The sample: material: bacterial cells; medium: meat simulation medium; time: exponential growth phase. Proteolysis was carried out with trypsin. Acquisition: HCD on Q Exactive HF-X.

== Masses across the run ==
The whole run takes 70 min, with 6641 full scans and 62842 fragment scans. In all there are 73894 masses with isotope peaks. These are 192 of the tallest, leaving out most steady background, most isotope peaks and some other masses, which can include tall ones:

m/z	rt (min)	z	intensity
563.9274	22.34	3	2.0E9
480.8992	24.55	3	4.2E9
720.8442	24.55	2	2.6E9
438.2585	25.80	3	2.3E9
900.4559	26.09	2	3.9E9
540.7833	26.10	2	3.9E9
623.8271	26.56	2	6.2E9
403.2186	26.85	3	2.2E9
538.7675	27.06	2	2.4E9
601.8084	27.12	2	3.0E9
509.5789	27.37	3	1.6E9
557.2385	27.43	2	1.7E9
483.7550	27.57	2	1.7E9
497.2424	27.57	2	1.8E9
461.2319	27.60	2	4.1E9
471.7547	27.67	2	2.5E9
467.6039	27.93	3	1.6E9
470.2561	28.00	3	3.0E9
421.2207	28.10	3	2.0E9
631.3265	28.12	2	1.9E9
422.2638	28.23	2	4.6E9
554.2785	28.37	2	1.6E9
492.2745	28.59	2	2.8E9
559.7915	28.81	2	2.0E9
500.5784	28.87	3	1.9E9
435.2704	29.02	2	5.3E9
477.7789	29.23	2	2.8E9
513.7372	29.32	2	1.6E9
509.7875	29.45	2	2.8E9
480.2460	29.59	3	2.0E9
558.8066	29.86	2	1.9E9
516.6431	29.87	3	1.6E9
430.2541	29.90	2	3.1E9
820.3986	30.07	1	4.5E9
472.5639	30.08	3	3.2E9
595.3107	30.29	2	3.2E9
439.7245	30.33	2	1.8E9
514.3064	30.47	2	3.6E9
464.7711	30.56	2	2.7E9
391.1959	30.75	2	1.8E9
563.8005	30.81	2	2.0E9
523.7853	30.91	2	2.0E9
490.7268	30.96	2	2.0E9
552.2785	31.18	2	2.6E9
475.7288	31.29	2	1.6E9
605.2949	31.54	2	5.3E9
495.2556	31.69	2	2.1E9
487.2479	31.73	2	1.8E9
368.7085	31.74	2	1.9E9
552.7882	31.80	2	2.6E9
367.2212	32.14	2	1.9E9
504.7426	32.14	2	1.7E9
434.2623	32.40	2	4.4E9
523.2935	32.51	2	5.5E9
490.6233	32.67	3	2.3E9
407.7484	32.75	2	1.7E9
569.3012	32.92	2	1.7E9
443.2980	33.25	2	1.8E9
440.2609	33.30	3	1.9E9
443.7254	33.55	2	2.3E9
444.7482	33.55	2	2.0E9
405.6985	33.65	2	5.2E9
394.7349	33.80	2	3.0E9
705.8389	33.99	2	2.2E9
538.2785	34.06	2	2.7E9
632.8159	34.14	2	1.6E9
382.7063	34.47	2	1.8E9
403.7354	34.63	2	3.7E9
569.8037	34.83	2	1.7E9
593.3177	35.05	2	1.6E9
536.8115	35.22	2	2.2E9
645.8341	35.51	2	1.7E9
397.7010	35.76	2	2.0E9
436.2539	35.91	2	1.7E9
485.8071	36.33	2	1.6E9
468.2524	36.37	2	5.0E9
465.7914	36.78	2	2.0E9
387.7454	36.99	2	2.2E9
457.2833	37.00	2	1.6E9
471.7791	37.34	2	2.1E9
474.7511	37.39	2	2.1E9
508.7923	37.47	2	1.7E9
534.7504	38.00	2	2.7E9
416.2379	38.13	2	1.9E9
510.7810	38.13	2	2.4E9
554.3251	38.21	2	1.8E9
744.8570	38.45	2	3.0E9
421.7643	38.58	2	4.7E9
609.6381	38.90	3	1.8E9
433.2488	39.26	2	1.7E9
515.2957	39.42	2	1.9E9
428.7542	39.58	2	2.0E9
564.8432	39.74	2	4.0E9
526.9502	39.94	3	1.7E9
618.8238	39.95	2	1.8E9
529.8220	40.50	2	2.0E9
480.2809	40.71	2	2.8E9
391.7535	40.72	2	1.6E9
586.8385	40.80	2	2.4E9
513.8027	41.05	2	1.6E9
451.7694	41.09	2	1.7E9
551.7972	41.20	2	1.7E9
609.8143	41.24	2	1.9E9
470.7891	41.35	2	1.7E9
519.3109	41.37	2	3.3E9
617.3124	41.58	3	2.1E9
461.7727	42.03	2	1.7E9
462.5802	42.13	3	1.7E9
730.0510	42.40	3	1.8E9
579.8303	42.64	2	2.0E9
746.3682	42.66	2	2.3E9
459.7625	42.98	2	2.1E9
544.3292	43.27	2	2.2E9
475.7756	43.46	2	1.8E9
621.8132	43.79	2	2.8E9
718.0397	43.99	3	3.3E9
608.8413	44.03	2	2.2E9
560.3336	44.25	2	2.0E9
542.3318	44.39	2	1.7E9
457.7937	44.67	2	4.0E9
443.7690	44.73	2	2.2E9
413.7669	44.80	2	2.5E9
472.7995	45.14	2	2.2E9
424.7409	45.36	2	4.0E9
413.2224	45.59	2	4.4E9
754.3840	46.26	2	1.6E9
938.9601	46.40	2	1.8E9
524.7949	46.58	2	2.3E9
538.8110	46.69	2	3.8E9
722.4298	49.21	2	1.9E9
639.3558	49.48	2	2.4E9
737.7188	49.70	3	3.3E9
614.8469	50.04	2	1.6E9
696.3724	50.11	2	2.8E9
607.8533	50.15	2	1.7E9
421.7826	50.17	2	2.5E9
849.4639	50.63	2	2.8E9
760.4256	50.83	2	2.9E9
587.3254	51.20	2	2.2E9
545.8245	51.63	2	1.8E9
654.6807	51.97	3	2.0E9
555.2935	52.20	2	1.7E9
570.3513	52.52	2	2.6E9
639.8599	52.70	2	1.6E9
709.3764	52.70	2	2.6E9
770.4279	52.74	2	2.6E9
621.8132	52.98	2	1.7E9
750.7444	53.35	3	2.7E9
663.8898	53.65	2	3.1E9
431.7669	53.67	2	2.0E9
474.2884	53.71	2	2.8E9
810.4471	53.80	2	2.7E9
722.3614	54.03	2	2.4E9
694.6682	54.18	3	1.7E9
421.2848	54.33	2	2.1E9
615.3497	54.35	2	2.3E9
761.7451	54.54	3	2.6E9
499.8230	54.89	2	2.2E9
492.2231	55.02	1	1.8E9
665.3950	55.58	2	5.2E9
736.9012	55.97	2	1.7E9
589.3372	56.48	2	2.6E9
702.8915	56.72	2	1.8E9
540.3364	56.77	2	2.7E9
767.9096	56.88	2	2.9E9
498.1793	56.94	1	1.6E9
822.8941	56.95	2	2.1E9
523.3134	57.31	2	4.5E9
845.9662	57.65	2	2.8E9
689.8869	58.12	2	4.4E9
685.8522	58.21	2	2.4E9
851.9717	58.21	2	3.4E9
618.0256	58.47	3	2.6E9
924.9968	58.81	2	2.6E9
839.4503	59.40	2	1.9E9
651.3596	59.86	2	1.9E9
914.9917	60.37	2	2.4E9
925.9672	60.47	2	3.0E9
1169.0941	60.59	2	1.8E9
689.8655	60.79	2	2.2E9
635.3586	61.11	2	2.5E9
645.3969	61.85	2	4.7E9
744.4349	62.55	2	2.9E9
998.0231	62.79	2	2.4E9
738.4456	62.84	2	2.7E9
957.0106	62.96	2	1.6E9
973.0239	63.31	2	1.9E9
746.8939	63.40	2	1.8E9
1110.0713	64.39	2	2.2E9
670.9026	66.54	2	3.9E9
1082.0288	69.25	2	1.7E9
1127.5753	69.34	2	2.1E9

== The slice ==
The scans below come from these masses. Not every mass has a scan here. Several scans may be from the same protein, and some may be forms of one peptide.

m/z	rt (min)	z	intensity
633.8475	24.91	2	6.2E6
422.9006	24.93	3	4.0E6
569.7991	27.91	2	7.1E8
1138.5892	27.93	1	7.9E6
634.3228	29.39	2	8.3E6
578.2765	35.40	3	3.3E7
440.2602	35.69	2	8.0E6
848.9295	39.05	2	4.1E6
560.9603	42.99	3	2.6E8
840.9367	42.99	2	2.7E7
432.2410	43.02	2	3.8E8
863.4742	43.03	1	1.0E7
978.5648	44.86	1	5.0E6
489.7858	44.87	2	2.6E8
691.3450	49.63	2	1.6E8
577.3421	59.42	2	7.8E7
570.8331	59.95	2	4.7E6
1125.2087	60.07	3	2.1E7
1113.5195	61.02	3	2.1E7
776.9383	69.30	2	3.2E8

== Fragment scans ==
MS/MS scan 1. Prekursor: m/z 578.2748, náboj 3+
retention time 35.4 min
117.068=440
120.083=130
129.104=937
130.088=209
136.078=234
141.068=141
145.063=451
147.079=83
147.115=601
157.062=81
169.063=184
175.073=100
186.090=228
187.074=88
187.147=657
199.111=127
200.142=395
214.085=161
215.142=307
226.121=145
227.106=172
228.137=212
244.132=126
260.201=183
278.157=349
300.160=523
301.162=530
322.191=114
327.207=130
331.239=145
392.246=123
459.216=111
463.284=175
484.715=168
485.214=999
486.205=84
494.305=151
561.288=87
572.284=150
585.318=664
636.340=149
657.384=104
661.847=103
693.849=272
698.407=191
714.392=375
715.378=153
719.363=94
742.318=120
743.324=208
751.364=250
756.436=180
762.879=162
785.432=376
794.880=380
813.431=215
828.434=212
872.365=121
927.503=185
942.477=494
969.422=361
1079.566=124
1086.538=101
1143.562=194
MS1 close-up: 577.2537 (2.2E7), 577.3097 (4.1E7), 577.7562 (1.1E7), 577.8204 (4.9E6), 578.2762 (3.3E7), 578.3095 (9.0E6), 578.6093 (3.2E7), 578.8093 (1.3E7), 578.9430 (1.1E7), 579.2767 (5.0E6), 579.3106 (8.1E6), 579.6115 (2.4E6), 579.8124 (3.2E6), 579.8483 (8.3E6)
Labelled peaks:
117.068 → a2
129.104 → y1-H2O
130.088 → y1-NH3
136.078 → Y immonium
145.063 → b2
147.115 → y1
214.085 → b3-H2O
260.201 → y2
331.239 → y3
494.305 → y4
572.284 → y11++
636.340 → y12++
661.847 → y13-CH4SO++
693.849 → y13++
714.392 → y6
719.363 → y14-CH4SO++
751.364 → y14++
762.879 → y15-CH4SO++
785.432 → y7
794.880 → y15++
1079.566 → y11-CH4SO
1086.538 → y10
1143.562 → y11
Best candidate: GSSDDKGPGM[Oxidation]AGYYALK 99%
Probably mixed in: TLEDLPQNAR, 2+, precursor 578.81. Ions: b2 215.142, b4 459.216, y5 585.318, y6 698.407, y7 813.431, y8 942.477

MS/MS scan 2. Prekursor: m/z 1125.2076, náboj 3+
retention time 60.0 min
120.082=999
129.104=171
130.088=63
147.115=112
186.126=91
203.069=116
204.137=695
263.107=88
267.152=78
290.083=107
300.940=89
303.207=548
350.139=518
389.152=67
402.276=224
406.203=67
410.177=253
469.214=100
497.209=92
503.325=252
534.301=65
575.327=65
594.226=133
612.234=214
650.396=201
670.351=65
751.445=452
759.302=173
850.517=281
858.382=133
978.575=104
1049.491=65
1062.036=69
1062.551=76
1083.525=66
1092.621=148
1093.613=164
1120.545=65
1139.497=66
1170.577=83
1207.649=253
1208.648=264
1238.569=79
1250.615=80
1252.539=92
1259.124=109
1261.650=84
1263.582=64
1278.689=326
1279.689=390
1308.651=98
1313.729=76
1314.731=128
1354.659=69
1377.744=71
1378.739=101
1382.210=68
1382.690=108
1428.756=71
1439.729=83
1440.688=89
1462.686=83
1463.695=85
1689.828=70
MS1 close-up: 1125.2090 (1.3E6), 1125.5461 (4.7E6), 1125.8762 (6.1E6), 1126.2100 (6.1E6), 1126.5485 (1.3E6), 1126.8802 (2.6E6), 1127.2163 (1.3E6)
Labelled peaks:
120.082 → F immonium
129.104 → y1-H2O
130.088 → y1-NH3
147.115 → y1
186.126 → y2-H2O
203.069 → b2
204.137 → y2
263.107 → internal DF
290.083 → internal C[Carbamidomethyl]E
303.207 → y3
350.139 → b3
389.152 → internal C[Carbamidomethyl]EV
402.276 → y4
410.177 → internal DFF
469.214 → a4
497.209 → b4
503.325 → y5
594.226 → b5-H2O
612.234 → b5
650.396 → y6
751.445 → y7
759.302 → b6
850.517 → y8
858.382 → b7
978.575 → y9
1092.621 → y10
1207.649 → y11
1208.648 → y11 iso1
1252.539 → b10
1261.650 → y12-NH3
1278.689 → y12
1279.689 → y12 iso1
1377.744 → y13
1378.739 → y13 iso1
1462.686 → b12
1463.695 → b12 iso1
Best candidate: SDFFDFVEQHPISGTC[Carbamidomethyl]EVADNQVTFTVVGK 99%

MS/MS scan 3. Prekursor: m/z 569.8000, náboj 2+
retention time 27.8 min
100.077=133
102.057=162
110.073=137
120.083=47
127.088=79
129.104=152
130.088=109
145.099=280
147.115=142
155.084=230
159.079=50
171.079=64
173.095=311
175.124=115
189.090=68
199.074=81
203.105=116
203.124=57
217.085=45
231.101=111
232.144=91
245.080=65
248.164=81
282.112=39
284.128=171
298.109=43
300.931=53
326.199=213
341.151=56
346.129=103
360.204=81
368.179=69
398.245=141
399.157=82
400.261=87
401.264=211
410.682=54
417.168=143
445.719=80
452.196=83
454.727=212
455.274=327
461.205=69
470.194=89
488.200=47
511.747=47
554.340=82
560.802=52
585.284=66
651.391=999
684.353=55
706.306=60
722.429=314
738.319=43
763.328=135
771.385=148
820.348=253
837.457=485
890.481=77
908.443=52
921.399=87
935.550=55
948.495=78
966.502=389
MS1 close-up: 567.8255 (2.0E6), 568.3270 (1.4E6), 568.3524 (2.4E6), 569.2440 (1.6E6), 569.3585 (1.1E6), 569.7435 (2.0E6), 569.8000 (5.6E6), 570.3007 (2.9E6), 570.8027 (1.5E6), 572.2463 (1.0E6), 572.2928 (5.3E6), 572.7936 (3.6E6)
Labelled peaks:
102.057 → E immonium
129.104 → y1-H2O
130.088 → y1-NH3
145.099 → a2
147.115 → y1
155.084 → b2-H2O
173.095 → b2
203.105 → internal TE-CO
217.085 → internal ED-CO
231.101 → internal TE
245.080 → internal ED
284.128 → b3-H2O
326.199 → y7++
346.129 → internal TED
398.245 → y4
399.157 → b4-H2O
417.168 → b4
470.194 → b5-H2O
554.340 → y6
651.391 → y7
722.429 → y8
837.457 → y9
948.495 → y10-H2O
966.502 → y10
Best candidate: ATEDAPVGPGPK 99%

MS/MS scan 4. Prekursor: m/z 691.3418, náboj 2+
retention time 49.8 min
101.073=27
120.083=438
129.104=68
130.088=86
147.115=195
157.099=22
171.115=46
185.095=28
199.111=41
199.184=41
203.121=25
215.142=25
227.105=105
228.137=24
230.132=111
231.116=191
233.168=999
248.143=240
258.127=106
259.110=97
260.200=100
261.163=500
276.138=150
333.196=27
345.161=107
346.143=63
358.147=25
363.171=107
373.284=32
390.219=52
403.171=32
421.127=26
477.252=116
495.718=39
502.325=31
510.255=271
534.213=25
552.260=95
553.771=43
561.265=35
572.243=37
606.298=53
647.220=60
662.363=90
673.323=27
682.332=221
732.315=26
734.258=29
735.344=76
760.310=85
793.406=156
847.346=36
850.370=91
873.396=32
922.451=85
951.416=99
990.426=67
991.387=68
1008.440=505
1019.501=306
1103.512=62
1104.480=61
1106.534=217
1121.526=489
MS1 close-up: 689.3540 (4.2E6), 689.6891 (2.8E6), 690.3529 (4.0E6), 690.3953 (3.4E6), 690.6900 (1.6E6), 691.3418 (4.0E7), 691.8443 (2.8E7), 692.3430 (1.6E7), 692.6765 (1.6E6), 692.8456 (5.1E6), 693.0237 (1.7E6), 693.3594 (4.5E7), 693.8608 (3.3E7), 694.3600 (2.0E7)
Labelled peaks:
120.083 → F immonium
129.104 → y1-H2O
130.088 → y1-NH3
147.115 → y1
171.115 → internal IG
233.168 → a2
261.163 → b2
333.196 → y2
390.219 → y3
477.252 → y4
495.718 → y9-H2O++
552.260 → y10-H2O++
561.265 → y10++
606.298 → y5
735.344 → y6
850.370 → y7
951.416 → y8
990.426 → y9-H2O
1008.440 → y9
1103.512 → y10-H2O
1121.526 → y10
Best candidate: FIIGTDEESGWK 99%
Probably mixed in: QFSPEMC[Carbamidomethyl]EIIK, 2+, precursor 691.33. Ions: y2 260.200, b2 276.138, b3 363.171, y3 373.284, y5 662.363, y6 793.406, y7 922.451, y8 1019.501, y9 1106.534

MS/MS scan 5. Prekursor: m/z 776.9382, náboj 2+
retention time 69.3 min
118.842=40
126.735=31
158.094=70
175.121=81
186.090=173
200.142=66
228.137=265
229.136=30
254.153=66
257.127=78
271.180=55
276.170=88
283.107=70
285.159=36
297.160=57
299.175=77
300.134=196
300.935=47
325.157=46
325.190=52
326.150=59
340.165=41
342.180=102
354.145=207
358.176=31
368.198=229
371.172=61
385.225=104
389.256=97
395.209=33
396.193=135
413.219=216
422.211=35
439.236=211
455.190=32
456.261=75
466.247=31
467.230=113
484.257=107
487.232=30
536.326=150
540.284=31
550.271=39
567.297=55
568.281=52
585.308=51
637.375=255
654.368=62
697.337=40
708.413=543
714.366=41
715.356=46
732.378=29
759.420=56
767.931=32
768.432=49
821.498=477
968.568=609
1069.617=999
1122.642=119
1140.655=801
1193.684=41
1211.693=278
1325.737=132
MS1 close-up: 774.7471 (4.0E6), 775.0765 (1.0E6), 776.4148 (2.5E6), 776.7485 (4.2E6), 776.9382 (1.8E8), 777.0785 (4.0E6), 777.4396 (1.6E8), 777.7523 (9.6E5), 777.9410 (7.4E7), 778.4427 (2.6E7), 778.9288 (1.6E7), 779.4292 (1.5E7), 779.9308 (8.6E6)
Labelled peaks:
158.094 → y1-NH3
175.121 → y1
186.090 → internal NA
200.142 → a3
228.137 → b3
257.127 → internal NAA
276.170 → y2
285.159 → internal GIN
299.175 → internal INA
325.157 → b4-NH3
342.180 → b4
358.176 → internal NAAT
385.225 → a5
389.256 → y3
395.209 → b5-H2O
396.193 → b5-NH3
413.219 → b5
456.261 → a6
466.247 → b6-H2O
467.230 → b6-NH3
484.257 → b6
536.326 → y4
567.297 → b7-H2O
568.281 → b7-NH3
585.308 → b7
637.375 → y5
654.368 → y12-H2O++
708.413 → y6
714.366 → b8-H2O
715.356 → b8-NH3
732.378 → b8
767.931 → p-H2O++
768.432 → p-H2O++ iso1
821.498 → y7
968.568 → y8
1069.617 → y9
1122.642 → y10-H2O
1140.655 → y10
1193.684 → y11-H2O
1211.693 → y11
1325.737 → y12
Best candidate: GGINAATFLATFLTR 99%

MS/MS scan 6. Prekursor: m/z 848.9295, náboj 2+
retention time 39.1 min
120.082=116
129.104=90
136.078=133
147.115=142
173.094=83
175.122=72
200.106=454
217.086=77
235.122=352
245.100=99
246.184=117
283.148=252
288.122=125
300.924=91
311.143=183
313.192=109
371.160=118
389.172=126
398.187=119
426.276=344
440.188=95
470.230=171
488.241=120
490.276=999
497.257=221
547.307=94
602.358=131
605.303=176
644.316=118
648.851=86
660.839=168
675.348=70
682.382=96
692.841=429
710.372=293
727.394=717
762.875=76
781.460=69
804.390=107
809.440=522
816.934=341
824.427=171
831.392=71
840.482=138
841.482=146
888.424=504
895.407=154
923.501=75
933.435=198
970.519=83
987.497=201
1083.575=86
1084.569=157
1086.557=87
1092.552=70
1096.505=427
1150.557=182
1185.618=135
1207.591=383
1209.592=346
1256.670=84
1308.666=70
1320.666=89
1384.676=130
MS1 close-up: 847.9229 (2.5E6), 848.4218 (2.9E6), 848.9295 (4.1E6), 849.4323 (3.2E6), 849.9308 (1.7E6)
Labelled peaks:
129.104 → y1-H2O
136.078 → Y immonium
147.115 → y1
200.106 → b2
235.122 → internal PH
245.100 → internal PM[Oxidation]
246.184 → y2
313.192 → b3
398.187 → internal PHY
426.276 → y4-CH4SO
490.276 → y4
497.257 → internal PHYV
547.307 → b5
605.303 → y5
644.316 → y11++
660.839 → y12-CH4SO++
692.841 → y12++
710.372 → b6
809.440 → b7
816.934 → p-CH4SO++
824.427 → y8-CH4SO
888.424 → y8
923.501 → y9-CH4SO
987.497 → y9
1086.557 → y10-CH4SO
1092.552 → b10
1150.557 → y10
1207.591 → b11
1384.676 → y12
Best candidate: AQLPHYVPADDPM[Oxidation]VK 90%
Probably mixed in: FYEATNEIPANQAAR, 2+, precursor 847.92. Ions: y1 175.122, b2 311.143, b3 440.188, y7 727.394, y8 840.482, y10 1083.575

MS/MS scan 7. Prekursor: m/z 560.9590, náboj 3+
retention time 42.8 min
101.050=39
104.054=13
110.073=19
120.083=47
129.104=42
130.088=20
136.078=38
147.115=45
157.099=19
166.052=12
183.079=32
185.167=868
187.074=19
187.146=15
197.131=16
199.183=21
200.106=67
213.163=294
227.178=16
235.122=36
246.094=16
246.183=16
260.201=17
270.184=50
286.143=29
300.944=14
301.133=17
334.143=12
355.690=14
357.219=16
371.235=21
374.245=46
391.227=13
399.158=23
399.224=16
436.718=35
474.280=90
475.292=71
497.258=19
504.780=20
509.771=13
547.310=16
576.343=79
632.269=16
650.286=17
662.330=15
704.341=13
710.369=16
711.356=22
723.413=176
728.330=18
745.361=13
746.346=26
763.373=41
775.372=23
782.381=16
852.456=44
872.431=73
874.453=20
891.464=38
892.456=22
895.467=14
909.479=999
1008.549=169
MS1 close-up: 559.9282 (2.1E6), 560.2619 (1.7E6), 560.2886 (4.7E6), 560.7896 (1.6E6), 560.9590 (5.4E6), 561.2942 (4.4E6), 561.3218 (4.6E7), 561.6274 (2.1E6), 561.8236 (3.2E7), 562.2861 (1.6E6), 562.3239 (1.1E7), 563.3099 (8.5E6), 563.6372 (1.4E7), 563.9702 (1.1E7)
Compared with scan 6, the neutral mass is about 15.99 Da lighter. The peaks in common include that scan's b2, b5, b6, y1 and y2. Shifted by that mass: that scan's y4 to 474.280, y8 to 872.431.
Labelled peaks:
104.054 → M immonium
110.073 → H immonium
129.104 → y1-H2O
130.088 → y1-NH3
136.078 → Y immonium
147.115 → y1
183.079 → b2-NH3
200.106 → b2
246.183 → y2
355.690 → b6++
436.718 → y8++
474.280 → y4
547.310 → b5
704.341 → y6
710.369 → b6
775.372 → y7
872.431 → y8
Best candidate: AQLPHYVPADDPMVK 90%

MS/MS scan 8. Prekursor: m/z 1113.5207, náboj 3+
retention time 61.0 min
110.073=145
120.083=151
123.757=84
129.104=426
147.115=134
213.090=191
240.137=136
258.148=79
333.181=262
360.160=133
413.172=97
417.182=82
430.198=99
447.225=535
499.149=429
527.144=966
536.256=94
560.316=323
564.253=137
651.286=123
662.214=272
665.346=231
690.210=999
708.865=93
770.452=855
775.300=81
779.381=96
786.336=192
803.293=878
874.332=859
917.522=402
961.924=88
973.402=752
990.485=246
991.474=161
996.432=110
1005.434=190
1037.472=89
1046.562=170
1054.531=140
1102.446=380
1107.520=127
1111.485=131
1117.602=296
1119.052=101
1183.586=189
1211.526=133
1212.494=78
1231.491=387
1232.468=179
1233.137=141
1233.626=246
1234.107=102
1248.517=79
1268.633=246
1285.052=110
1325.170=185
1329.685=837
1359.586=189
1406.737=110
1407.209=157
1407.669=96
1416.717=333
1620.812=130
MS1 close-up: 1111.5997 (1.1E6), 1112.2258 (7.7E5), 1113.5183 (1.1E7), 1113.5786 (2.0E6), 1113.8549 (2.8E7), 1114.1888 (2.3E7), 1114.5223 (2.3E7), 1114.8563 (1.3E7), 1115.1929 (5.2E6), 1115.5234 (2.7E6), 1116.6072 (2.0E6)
Labelled peaks:
110.073 → H immonium
120.083 → F immonium
129.104 → y1-H2O
147.115 → y1
213.090 → internal PD
258.148 → y2-H2O
333.181 → y3
360.160 → internal PDF
413.172 → internal PDAE
417.182 → internal PDFG
430.198 → y4-NH3
447.225 → y4
499.149 → a4
527.144 → b4
560.316 → y5
564.253 → internal PDFGF
651.286 → internal PDFGFS
662.214 → a5
665.346 → y12++
690.210 → b5
708.865 → y13++
770.452 → y7
775.300 → a6
786.336 → b13++
803.293 → b6
874.332 → b7
917.522 → y8
961.924 → b16++
973.402 → b8
990.485 → y18++
996.432 → b17-H2O++
1005.434 → b17++
1046.562 → y9
1054.531 → y19++
1102.446 → b9
1107.520 → p-H2O+++
1111.485 → b19++
1117.602 → y10
1119.052 → y20++
1183.586 → y21++
1211.526 → b21++
1231.491 → b10
1268.633 → y23++
1285.052 → b22++
1325.170 → y24++
1329.685 → y12
1359.586 → b11
1416.717 → y13
1620.812 → y15
Best candidate: C[Pyro-carbamidomethyl]MDHYLAVEEKPDFGFSPDAEFPIINGEK 70%

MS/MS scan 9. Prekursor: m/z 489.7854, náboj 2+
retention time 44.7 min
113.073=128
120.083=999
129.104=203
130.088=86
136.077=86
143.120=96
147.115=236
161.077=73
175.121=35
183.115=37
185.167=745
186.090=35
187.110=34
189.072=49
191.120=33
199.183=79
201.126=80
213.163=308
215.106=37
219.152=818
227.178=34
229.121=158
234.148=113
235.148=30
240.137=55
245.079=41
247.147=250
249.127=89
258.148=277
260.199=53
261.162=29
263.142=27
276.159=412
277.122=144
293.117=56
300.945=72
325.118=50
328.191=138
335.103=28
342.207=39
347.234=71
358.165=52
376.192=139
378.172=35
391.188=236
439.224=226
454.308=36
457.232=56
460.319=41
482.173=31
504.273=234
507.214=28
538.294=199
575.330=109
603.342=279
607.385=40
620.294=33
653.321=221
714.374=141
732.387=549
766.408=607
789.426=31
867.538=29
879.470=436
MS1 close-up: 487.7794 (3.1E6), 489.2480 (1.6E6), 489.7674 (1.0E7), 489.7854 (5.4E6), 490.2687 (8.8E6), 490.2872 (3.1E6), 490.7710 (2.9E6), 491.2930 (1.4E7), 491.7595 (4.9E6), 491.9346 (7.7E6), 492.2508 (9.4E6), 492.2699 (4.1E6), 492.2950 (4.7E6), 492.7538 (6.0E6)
Labelled peaks:
129.104 → y1-H2O
130.088 → y1-NH3
136.077 → Y immonium
147.115 → y1
185.167 → a2
213.163 → b2
258.148 → y2-H2O
276.159 → y2
328.191 → internal LDV
342.207 → internal LLD
378.172 → internal DVY
439.224 → y3
507.214 → internal DVYE
538.294 → y4
653.321 → y5
766.408 → y6
Best candidate: VLLDVYEK 99%
Probably mixed in: VFEVLDEK, 2+, precursor 489.77. Ions: b2 247.147, b3 376.192, y3 391.188, y4 504.273, y5 603.342, y6 732.387

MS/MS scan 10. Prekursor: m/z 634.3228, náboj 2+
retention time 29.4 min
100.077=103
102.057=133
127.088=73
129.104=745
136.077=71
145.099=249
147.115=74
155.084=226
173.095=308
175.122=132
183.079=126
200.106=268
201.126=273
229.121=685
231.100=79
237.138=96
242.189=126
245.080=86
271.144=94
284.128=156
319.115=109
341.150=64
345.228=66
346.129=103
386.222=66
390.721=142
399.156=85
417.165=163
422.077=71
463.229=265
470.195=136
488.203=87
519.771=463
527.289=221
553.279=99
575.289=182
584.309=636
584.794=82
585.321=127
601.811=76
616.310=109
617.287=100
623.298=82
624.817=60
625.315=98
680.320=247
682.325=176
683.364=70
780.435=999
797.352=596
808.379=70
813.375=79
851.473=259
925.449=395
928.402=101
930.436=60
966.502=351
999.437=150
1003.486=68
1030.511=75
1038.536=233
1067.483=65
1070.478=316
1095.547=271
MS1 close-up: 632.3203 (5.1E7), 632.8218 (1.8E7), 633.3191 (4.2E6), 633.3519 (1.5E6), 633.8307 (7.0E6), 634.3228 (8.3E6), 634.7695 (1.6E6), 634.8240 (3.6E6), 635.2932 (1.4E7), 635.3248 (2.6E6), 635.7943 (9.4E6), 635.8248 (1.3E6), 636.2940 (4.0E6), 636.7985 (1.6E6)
Compared with scan 3, this peptide measures about 129.05 Da heavier. The peaks in common include that scan's b2 and b4. Shifted by that mass, divided by the ion's charge: scan 3's y4 to 527.289 (y5 here), y7 to 780.435 (y8 here), y7++ to 390.721 (y8++ here), y8 to 851.473 (y9 here), y9 to 966.502 (y10 here).
Labelled peaks:
102.057 → E immonium
145.099 → a2
155.084 → b2-H2O
173.095 → b2
284.128 → b3-H2O
346.129 → internal TED
390.721 → y8++
399.156 → b4-H2O
417.165 → b4
470.195 → b5-H2O
488.203 → b5
527.289 → y5
584.309 → y6
625.315 → p-H2O++
780.435 → y8
851.473 → y9
966.502 → y10
1095.547 → y11
Best candidate: ATEDAPVGPGPKE 99%

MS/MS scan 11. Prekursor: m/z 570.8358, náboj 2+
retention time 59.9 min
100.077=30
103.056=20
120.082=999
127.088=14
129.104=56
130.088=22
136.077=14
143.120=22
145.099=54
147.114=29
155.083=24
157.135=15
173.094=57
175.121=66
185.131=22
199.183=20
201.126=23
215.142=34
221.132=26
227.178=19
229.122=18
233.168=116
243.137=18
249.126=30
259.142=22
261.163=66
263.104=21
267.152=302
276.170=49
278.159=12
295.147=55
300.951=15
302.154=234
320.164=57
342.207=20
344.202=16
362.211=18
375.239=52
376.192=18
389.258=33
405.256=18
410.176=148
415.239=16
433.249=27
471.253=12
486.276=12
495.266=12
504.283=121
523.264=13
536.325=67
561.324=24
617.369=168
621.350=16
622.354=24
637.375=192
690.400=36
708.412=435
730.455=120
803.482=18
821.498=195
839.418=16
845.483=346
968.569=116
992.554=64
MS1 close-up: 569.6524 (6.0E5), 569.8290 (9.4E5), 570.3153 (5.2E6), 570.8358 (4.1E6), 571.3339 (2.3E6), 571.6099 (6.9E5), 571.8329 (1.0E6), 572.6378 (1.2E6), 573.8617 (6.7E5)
Compared with scan 5, the neutral mass is about 412.20 Da lighter. The peaks in common include that scan's y1, y2, y3, y4, y5, y6, y7 and y8. Moved by the same mass: scan 5's b8 to 320.164 (b3 here).
Labelled peaks:
120.082 → F immonium
145.099 → a2
155.083 → b2-H2O
157.135 → internal LA-CO
173.094 → b2
175.121 → y1
185.131 → internal LA
215.142 → internal LT
221.132 → internal TF-CO
233.168 → internal FL-CO
249.126 → internal TF
259.142 → y2-NH3
261.163 → internal FL
276.170 → y2
302.154 → b3-H2O
320.164 → b3
344.202 → internal TFL-H2O
362.211 → internal TFL
389.258 → y3
405.256 → a4
415.239 → b4-H2O
433.249 → b4
486.276 → b5-H2O
504.283 → b5
536.325 → y4
637.375 → y5
690.400 → y6-H2O
708.412 → y6
803.482 → y7-H2O
821.498 → y7
968.569 → y8
Best candidate: ATFLATFLTR 99%

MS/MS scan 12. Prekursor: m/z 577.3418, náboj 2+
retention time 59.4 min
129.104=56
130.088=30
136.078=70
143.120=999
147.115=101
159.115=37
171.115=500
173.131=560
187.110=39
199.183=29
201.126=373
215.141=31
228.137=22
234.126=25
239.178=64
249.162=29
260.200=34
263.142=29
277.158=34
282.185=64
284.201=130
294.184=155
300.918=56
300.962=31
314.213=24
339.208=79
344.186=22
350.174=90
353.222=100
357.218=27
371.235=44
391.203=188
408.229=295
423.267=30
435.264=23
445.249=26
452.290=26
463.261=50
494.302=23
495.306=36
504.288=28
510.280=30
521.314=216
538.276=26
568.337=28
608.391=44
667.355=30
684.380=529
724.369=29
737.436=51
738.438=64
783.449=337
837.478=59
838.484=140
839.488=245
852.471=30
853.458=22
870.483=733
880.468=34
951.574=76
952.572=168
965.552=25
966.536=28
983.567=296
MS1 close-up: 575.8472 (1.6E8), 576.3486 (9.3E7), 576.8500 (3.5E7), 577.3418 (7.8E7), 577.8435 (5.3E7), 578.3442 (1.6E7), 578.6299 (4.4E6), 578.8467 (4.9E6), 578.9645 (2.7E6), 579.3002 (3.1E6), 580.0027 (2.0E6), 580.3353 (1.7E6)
Labelled peaks:
129.104 → y1-H2O
130.088 → y1-NH3
136.078 → Y immonium
143.120 → a2
147.115 → y1
159.115 → internal SV-CO
171.115 → b2
187.110 → internal SV
228.137 → internal LN
263.142 → internal VY
277.158 → y2-NH3
284.201 → b3
294.184 → y2
350.174 → internal SVY
353.222 → b4-H2O
371.235 → b4
391.203 → y3-NH3
408.229 → y3
452.290 → b5-H2O
463.261 → internal LSVY
504.288 → y4-NH3
521.314 → y4
538.276 → internal YLNF
568.337 → p-H2O++
667.355 → y5-NH3
684.380 → y5
783.449 → y6
852.471 → y7-H2O
853.458 → y7-NH3
870.483 → y7
965.552 → y8-H2O
966.536 → y8-NH3
983.567 → y8
Best candidate: GILSVYLNFK 99%
Probably mixed in: SLITELAYLK, 2+, precursor 575.85. Ions: b2 201.126, y2 260.200, b3 314.213, y3 423.267, y4 494.302, y7 837.478

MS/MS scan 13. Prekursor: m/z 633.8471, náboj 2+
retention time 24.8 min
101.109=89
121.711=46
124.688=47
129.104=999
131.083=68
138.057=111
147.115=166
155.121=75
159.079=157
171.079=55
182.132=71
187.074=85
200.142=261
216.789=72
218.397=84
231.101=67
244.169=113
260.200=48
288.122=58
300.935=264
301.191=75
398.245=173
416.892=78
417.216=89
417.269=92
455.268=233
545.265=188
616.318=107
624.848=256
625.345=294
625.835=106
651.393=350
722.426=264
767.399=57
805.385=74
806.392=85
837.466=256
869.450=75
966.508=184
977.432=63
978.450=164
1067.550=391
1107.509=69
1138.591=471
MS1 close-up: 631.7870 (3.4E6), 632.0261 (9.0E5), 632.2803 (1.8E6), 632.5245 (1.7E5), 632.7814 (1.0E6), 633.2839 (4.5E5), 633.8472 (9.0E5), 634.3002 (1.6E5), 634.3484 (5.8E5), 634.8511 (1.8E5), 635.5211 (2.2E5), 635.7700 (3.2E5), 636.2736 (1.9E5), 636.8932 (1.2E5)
Compared with scan 3, this peptide measures about 128.09 Da heavier. The peaks in common include scan 3's y1, y4, y7, y8 and y9. Shifted by that mass: scan 3's b2 to 301.191 (b3 here), b4 to 545.265 (b5 here).
Labelled peaks:
101.109 → a1
129.104 → y1-H2O
147.115 → y1
159.079 → internal DA-CO
182.132 → b2-H2O
187.074 → internal DA
200.142 → b2
231.101 → internal TE
244.169 → y2
301.191 → b3
398.245 → y4
455.268 → y5
545.265 → b5
624.848 → p-H2O++
625.345 → p-H2O++ iso1
651.393 → y7
722.426 → y8
837.466 → y9
869.450 → b9
966.508 → b10
1067.550 → y11
1138.591 → y12
Best candidate: KATEDAPVGPGPK 99%

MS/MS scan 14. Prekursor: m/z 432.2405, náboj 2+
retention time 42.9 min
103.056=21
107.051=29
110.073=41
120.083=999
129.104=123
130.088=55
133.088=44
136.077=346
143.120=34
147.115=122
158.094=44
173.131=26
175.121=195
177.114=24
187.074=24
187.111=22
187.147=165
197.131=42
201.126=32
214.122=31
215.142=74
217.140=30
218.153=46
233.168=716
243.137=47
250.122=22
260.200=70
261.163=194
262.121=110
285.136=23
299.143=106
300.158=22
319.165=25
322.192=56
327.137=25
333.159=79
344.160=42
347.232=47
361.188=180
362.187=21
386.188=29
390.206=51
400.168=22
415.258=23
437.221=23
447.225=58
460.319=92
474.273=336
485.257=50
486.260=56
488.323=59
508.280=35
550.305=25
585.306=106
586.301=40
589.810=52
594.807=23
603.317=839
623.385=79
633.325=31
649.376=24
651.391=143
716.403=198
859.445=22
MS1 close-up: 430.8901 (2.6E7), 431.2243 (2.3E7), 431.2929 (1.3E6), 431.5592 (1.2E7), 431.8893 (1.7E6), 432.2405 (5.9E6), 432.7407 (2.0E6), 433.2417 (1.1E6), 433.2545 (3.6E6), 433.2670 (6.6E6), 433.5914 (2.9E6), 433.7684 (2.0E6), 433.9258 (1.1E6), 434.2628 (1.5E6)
Labelled peaks:
120.083 → F immonium
158.094 → y1-NH3
175.121 → y1
187.074 → internal GE
215.142 → internal LE-CO
233.168 → a2
243.137 → internal LE
261.163 → b2
300.158 → internal EIG
344.160 → y3-NH3
361.188 → y3
390.206 → b3
474.273 → y4
585.306 → y5-H2O
603.317 → y5
716.403 → y6
Best candidate: FLEIGER 98%

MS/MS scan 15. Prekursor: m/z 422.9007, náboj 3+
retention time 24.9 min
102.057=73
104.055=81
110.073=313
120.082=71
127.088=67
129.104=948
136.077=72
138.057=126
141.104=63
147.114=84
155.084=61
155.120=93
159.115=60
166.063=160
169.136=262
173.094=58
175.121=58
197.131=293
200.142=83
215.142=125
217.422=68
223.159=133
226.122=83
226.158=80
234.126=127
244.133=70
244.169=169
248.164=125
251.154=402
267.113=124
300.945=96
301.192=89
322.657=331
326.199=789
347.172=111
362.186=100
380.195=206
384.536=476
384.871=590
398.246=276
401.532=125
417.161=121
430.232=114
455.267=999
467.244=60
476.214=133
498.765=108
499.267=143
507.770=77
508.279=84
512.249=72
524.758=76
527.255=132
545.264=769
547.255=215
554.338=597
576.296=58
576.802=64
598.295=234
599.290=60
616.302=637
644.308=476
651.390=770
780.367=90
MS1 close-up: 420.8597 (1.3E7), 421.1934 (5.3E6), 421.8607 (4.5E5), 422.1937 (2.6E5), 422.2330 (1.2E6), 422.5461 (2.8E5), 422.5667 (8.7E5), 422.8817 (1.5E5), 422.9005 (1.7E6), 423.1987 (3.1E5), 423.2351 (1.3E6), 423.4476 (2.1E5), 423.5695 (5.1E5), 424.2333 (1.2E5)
Same neutral mass as scan 13, in a different charge state and at about the same time. Recurring here: that scan's b2, b3, b5, y1, y2, y4, y5 and y7.
Labelled peaks:
102.057 → E immonium
127.088 → internal GP-CO
129.104 → y1-H2O
147.114 → y1
155.084 → internal GP
169.136 → internal PV-CO
173.094 → internal AT
197.131 → internal PV
200.142 → b2
226.158 → y2-H2O
244.169 → y2
301.192 → b3
326.199 → y7++
398.246 → y4
430.232 → b4
455.267 → y5
527.255 → b5-H2O
545.264 → b5
554.338 → y6
598.295 → b6-H2O
616.302 → b6
651.390 → y7
Best candidate: KATEDAPVGPGPK 99%

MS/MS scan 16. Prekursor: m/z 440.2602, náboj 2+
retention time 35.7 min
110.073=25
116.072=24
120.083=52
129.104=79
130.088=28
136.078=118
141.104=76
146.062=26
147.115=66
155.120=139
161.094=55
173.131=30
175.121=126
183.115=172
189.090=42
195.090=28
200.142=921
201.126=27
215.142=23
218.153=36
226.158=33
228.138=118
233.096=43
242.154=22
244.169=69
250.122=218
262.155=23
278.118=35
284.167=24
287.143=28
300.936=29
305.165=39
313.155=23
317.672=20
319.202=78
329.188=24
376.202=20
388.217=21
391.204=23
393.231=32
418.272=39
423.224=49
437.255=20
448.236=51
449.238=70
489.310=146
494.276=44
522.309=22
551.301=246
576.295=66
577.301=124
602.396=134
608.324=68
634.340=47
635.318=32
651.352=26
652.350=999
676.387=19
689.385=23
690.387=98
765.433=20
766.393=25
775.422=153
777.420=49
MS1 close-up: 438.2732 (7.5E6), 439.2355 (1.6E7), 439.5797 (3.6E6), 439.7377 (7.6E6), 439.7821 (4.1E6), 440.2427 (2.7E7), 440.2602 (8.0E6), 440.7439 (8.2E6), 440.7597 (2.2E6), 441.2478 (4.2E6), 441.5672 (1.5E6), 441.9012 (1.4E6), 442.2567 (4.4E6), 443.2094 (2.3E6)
Labelled peaks:
129.104 → y1-H2O
130.088 → y1-NH3
136.078 → Y immonium
147.115 → y1
200.142 → y2-H2O
201.126 → y2-NH3
218.153 → y2
250.122 → a2
278.118 → b2
319.202 → y3
391.204 → b3
418.272 → y4
489.310 → y5
602.396 → y6
Best candidate: NYLAVTAK 90%

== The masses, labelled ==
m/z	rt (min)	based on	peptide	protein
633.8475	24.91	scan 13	KATEDAPVGPGPK	pepV
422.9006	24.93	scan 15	KATEDAPVGPGPK	pepV
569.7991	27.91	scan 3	ATEDAPVGPGPK	pepV
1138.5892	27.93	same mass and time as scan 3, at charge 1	ATEDAPVGPGPK	pepV
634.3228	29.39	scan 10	ATEDAPVGPGPKE	pepV
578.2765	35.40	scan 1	GSSDDKGPGM[Oxidation]AGYYALK	pepV
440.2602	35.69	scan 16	NYLAVTAK	pepV
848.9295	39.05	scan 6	AQLPHYVPADDPM[Oxidation]VK	pepV
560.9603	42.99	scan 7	AQLPHYVPADDPMVK	pepV
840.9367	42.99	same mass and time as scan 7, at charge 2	AQLPHYVPADDPMVK	pepV
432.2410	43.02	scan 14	FLEIGER	pepV
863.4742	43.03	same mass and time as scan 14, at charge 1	FLEIGER	pepV
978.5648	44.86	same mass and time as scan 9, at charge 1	VLLDVYEK	pepV
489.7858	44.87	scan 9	VLLDVYEK	pepV
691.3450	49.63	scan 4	FIIGTDEESGWK	pepV
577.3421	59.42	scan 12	GILSVYLNFK	pepV
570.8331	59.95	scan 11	ATFLATFLTR	pepV
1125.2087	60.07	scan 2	SDFFDFVEQHPISGTC[Carbamidomethyl]EVADNQVTFTVVGK	pepV
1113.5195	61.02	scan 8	C[Pyro-carbamidomethyl]MDHYLAVEEKPDFGFSPDAEFPIINGEK (uncertain)	pepV, if the peptide is right
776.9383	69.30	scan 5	GGINAATFLATFLTR	pepV

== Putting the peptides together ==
- Scans 1, 2, 3, 4, 5, 6, 7, 9, 10, 11, 12, 13, 14, 15 and 16: 13 peptides of Dipeptidase PepV (pepV, A0AAW9K5N3). These scans cover residues 34-47, 52-58, 115-131, 146-157, 187-196, 236-265, 274-288, 297-304 and 379-401 of its 466 residues. Scan 8 may belong here too.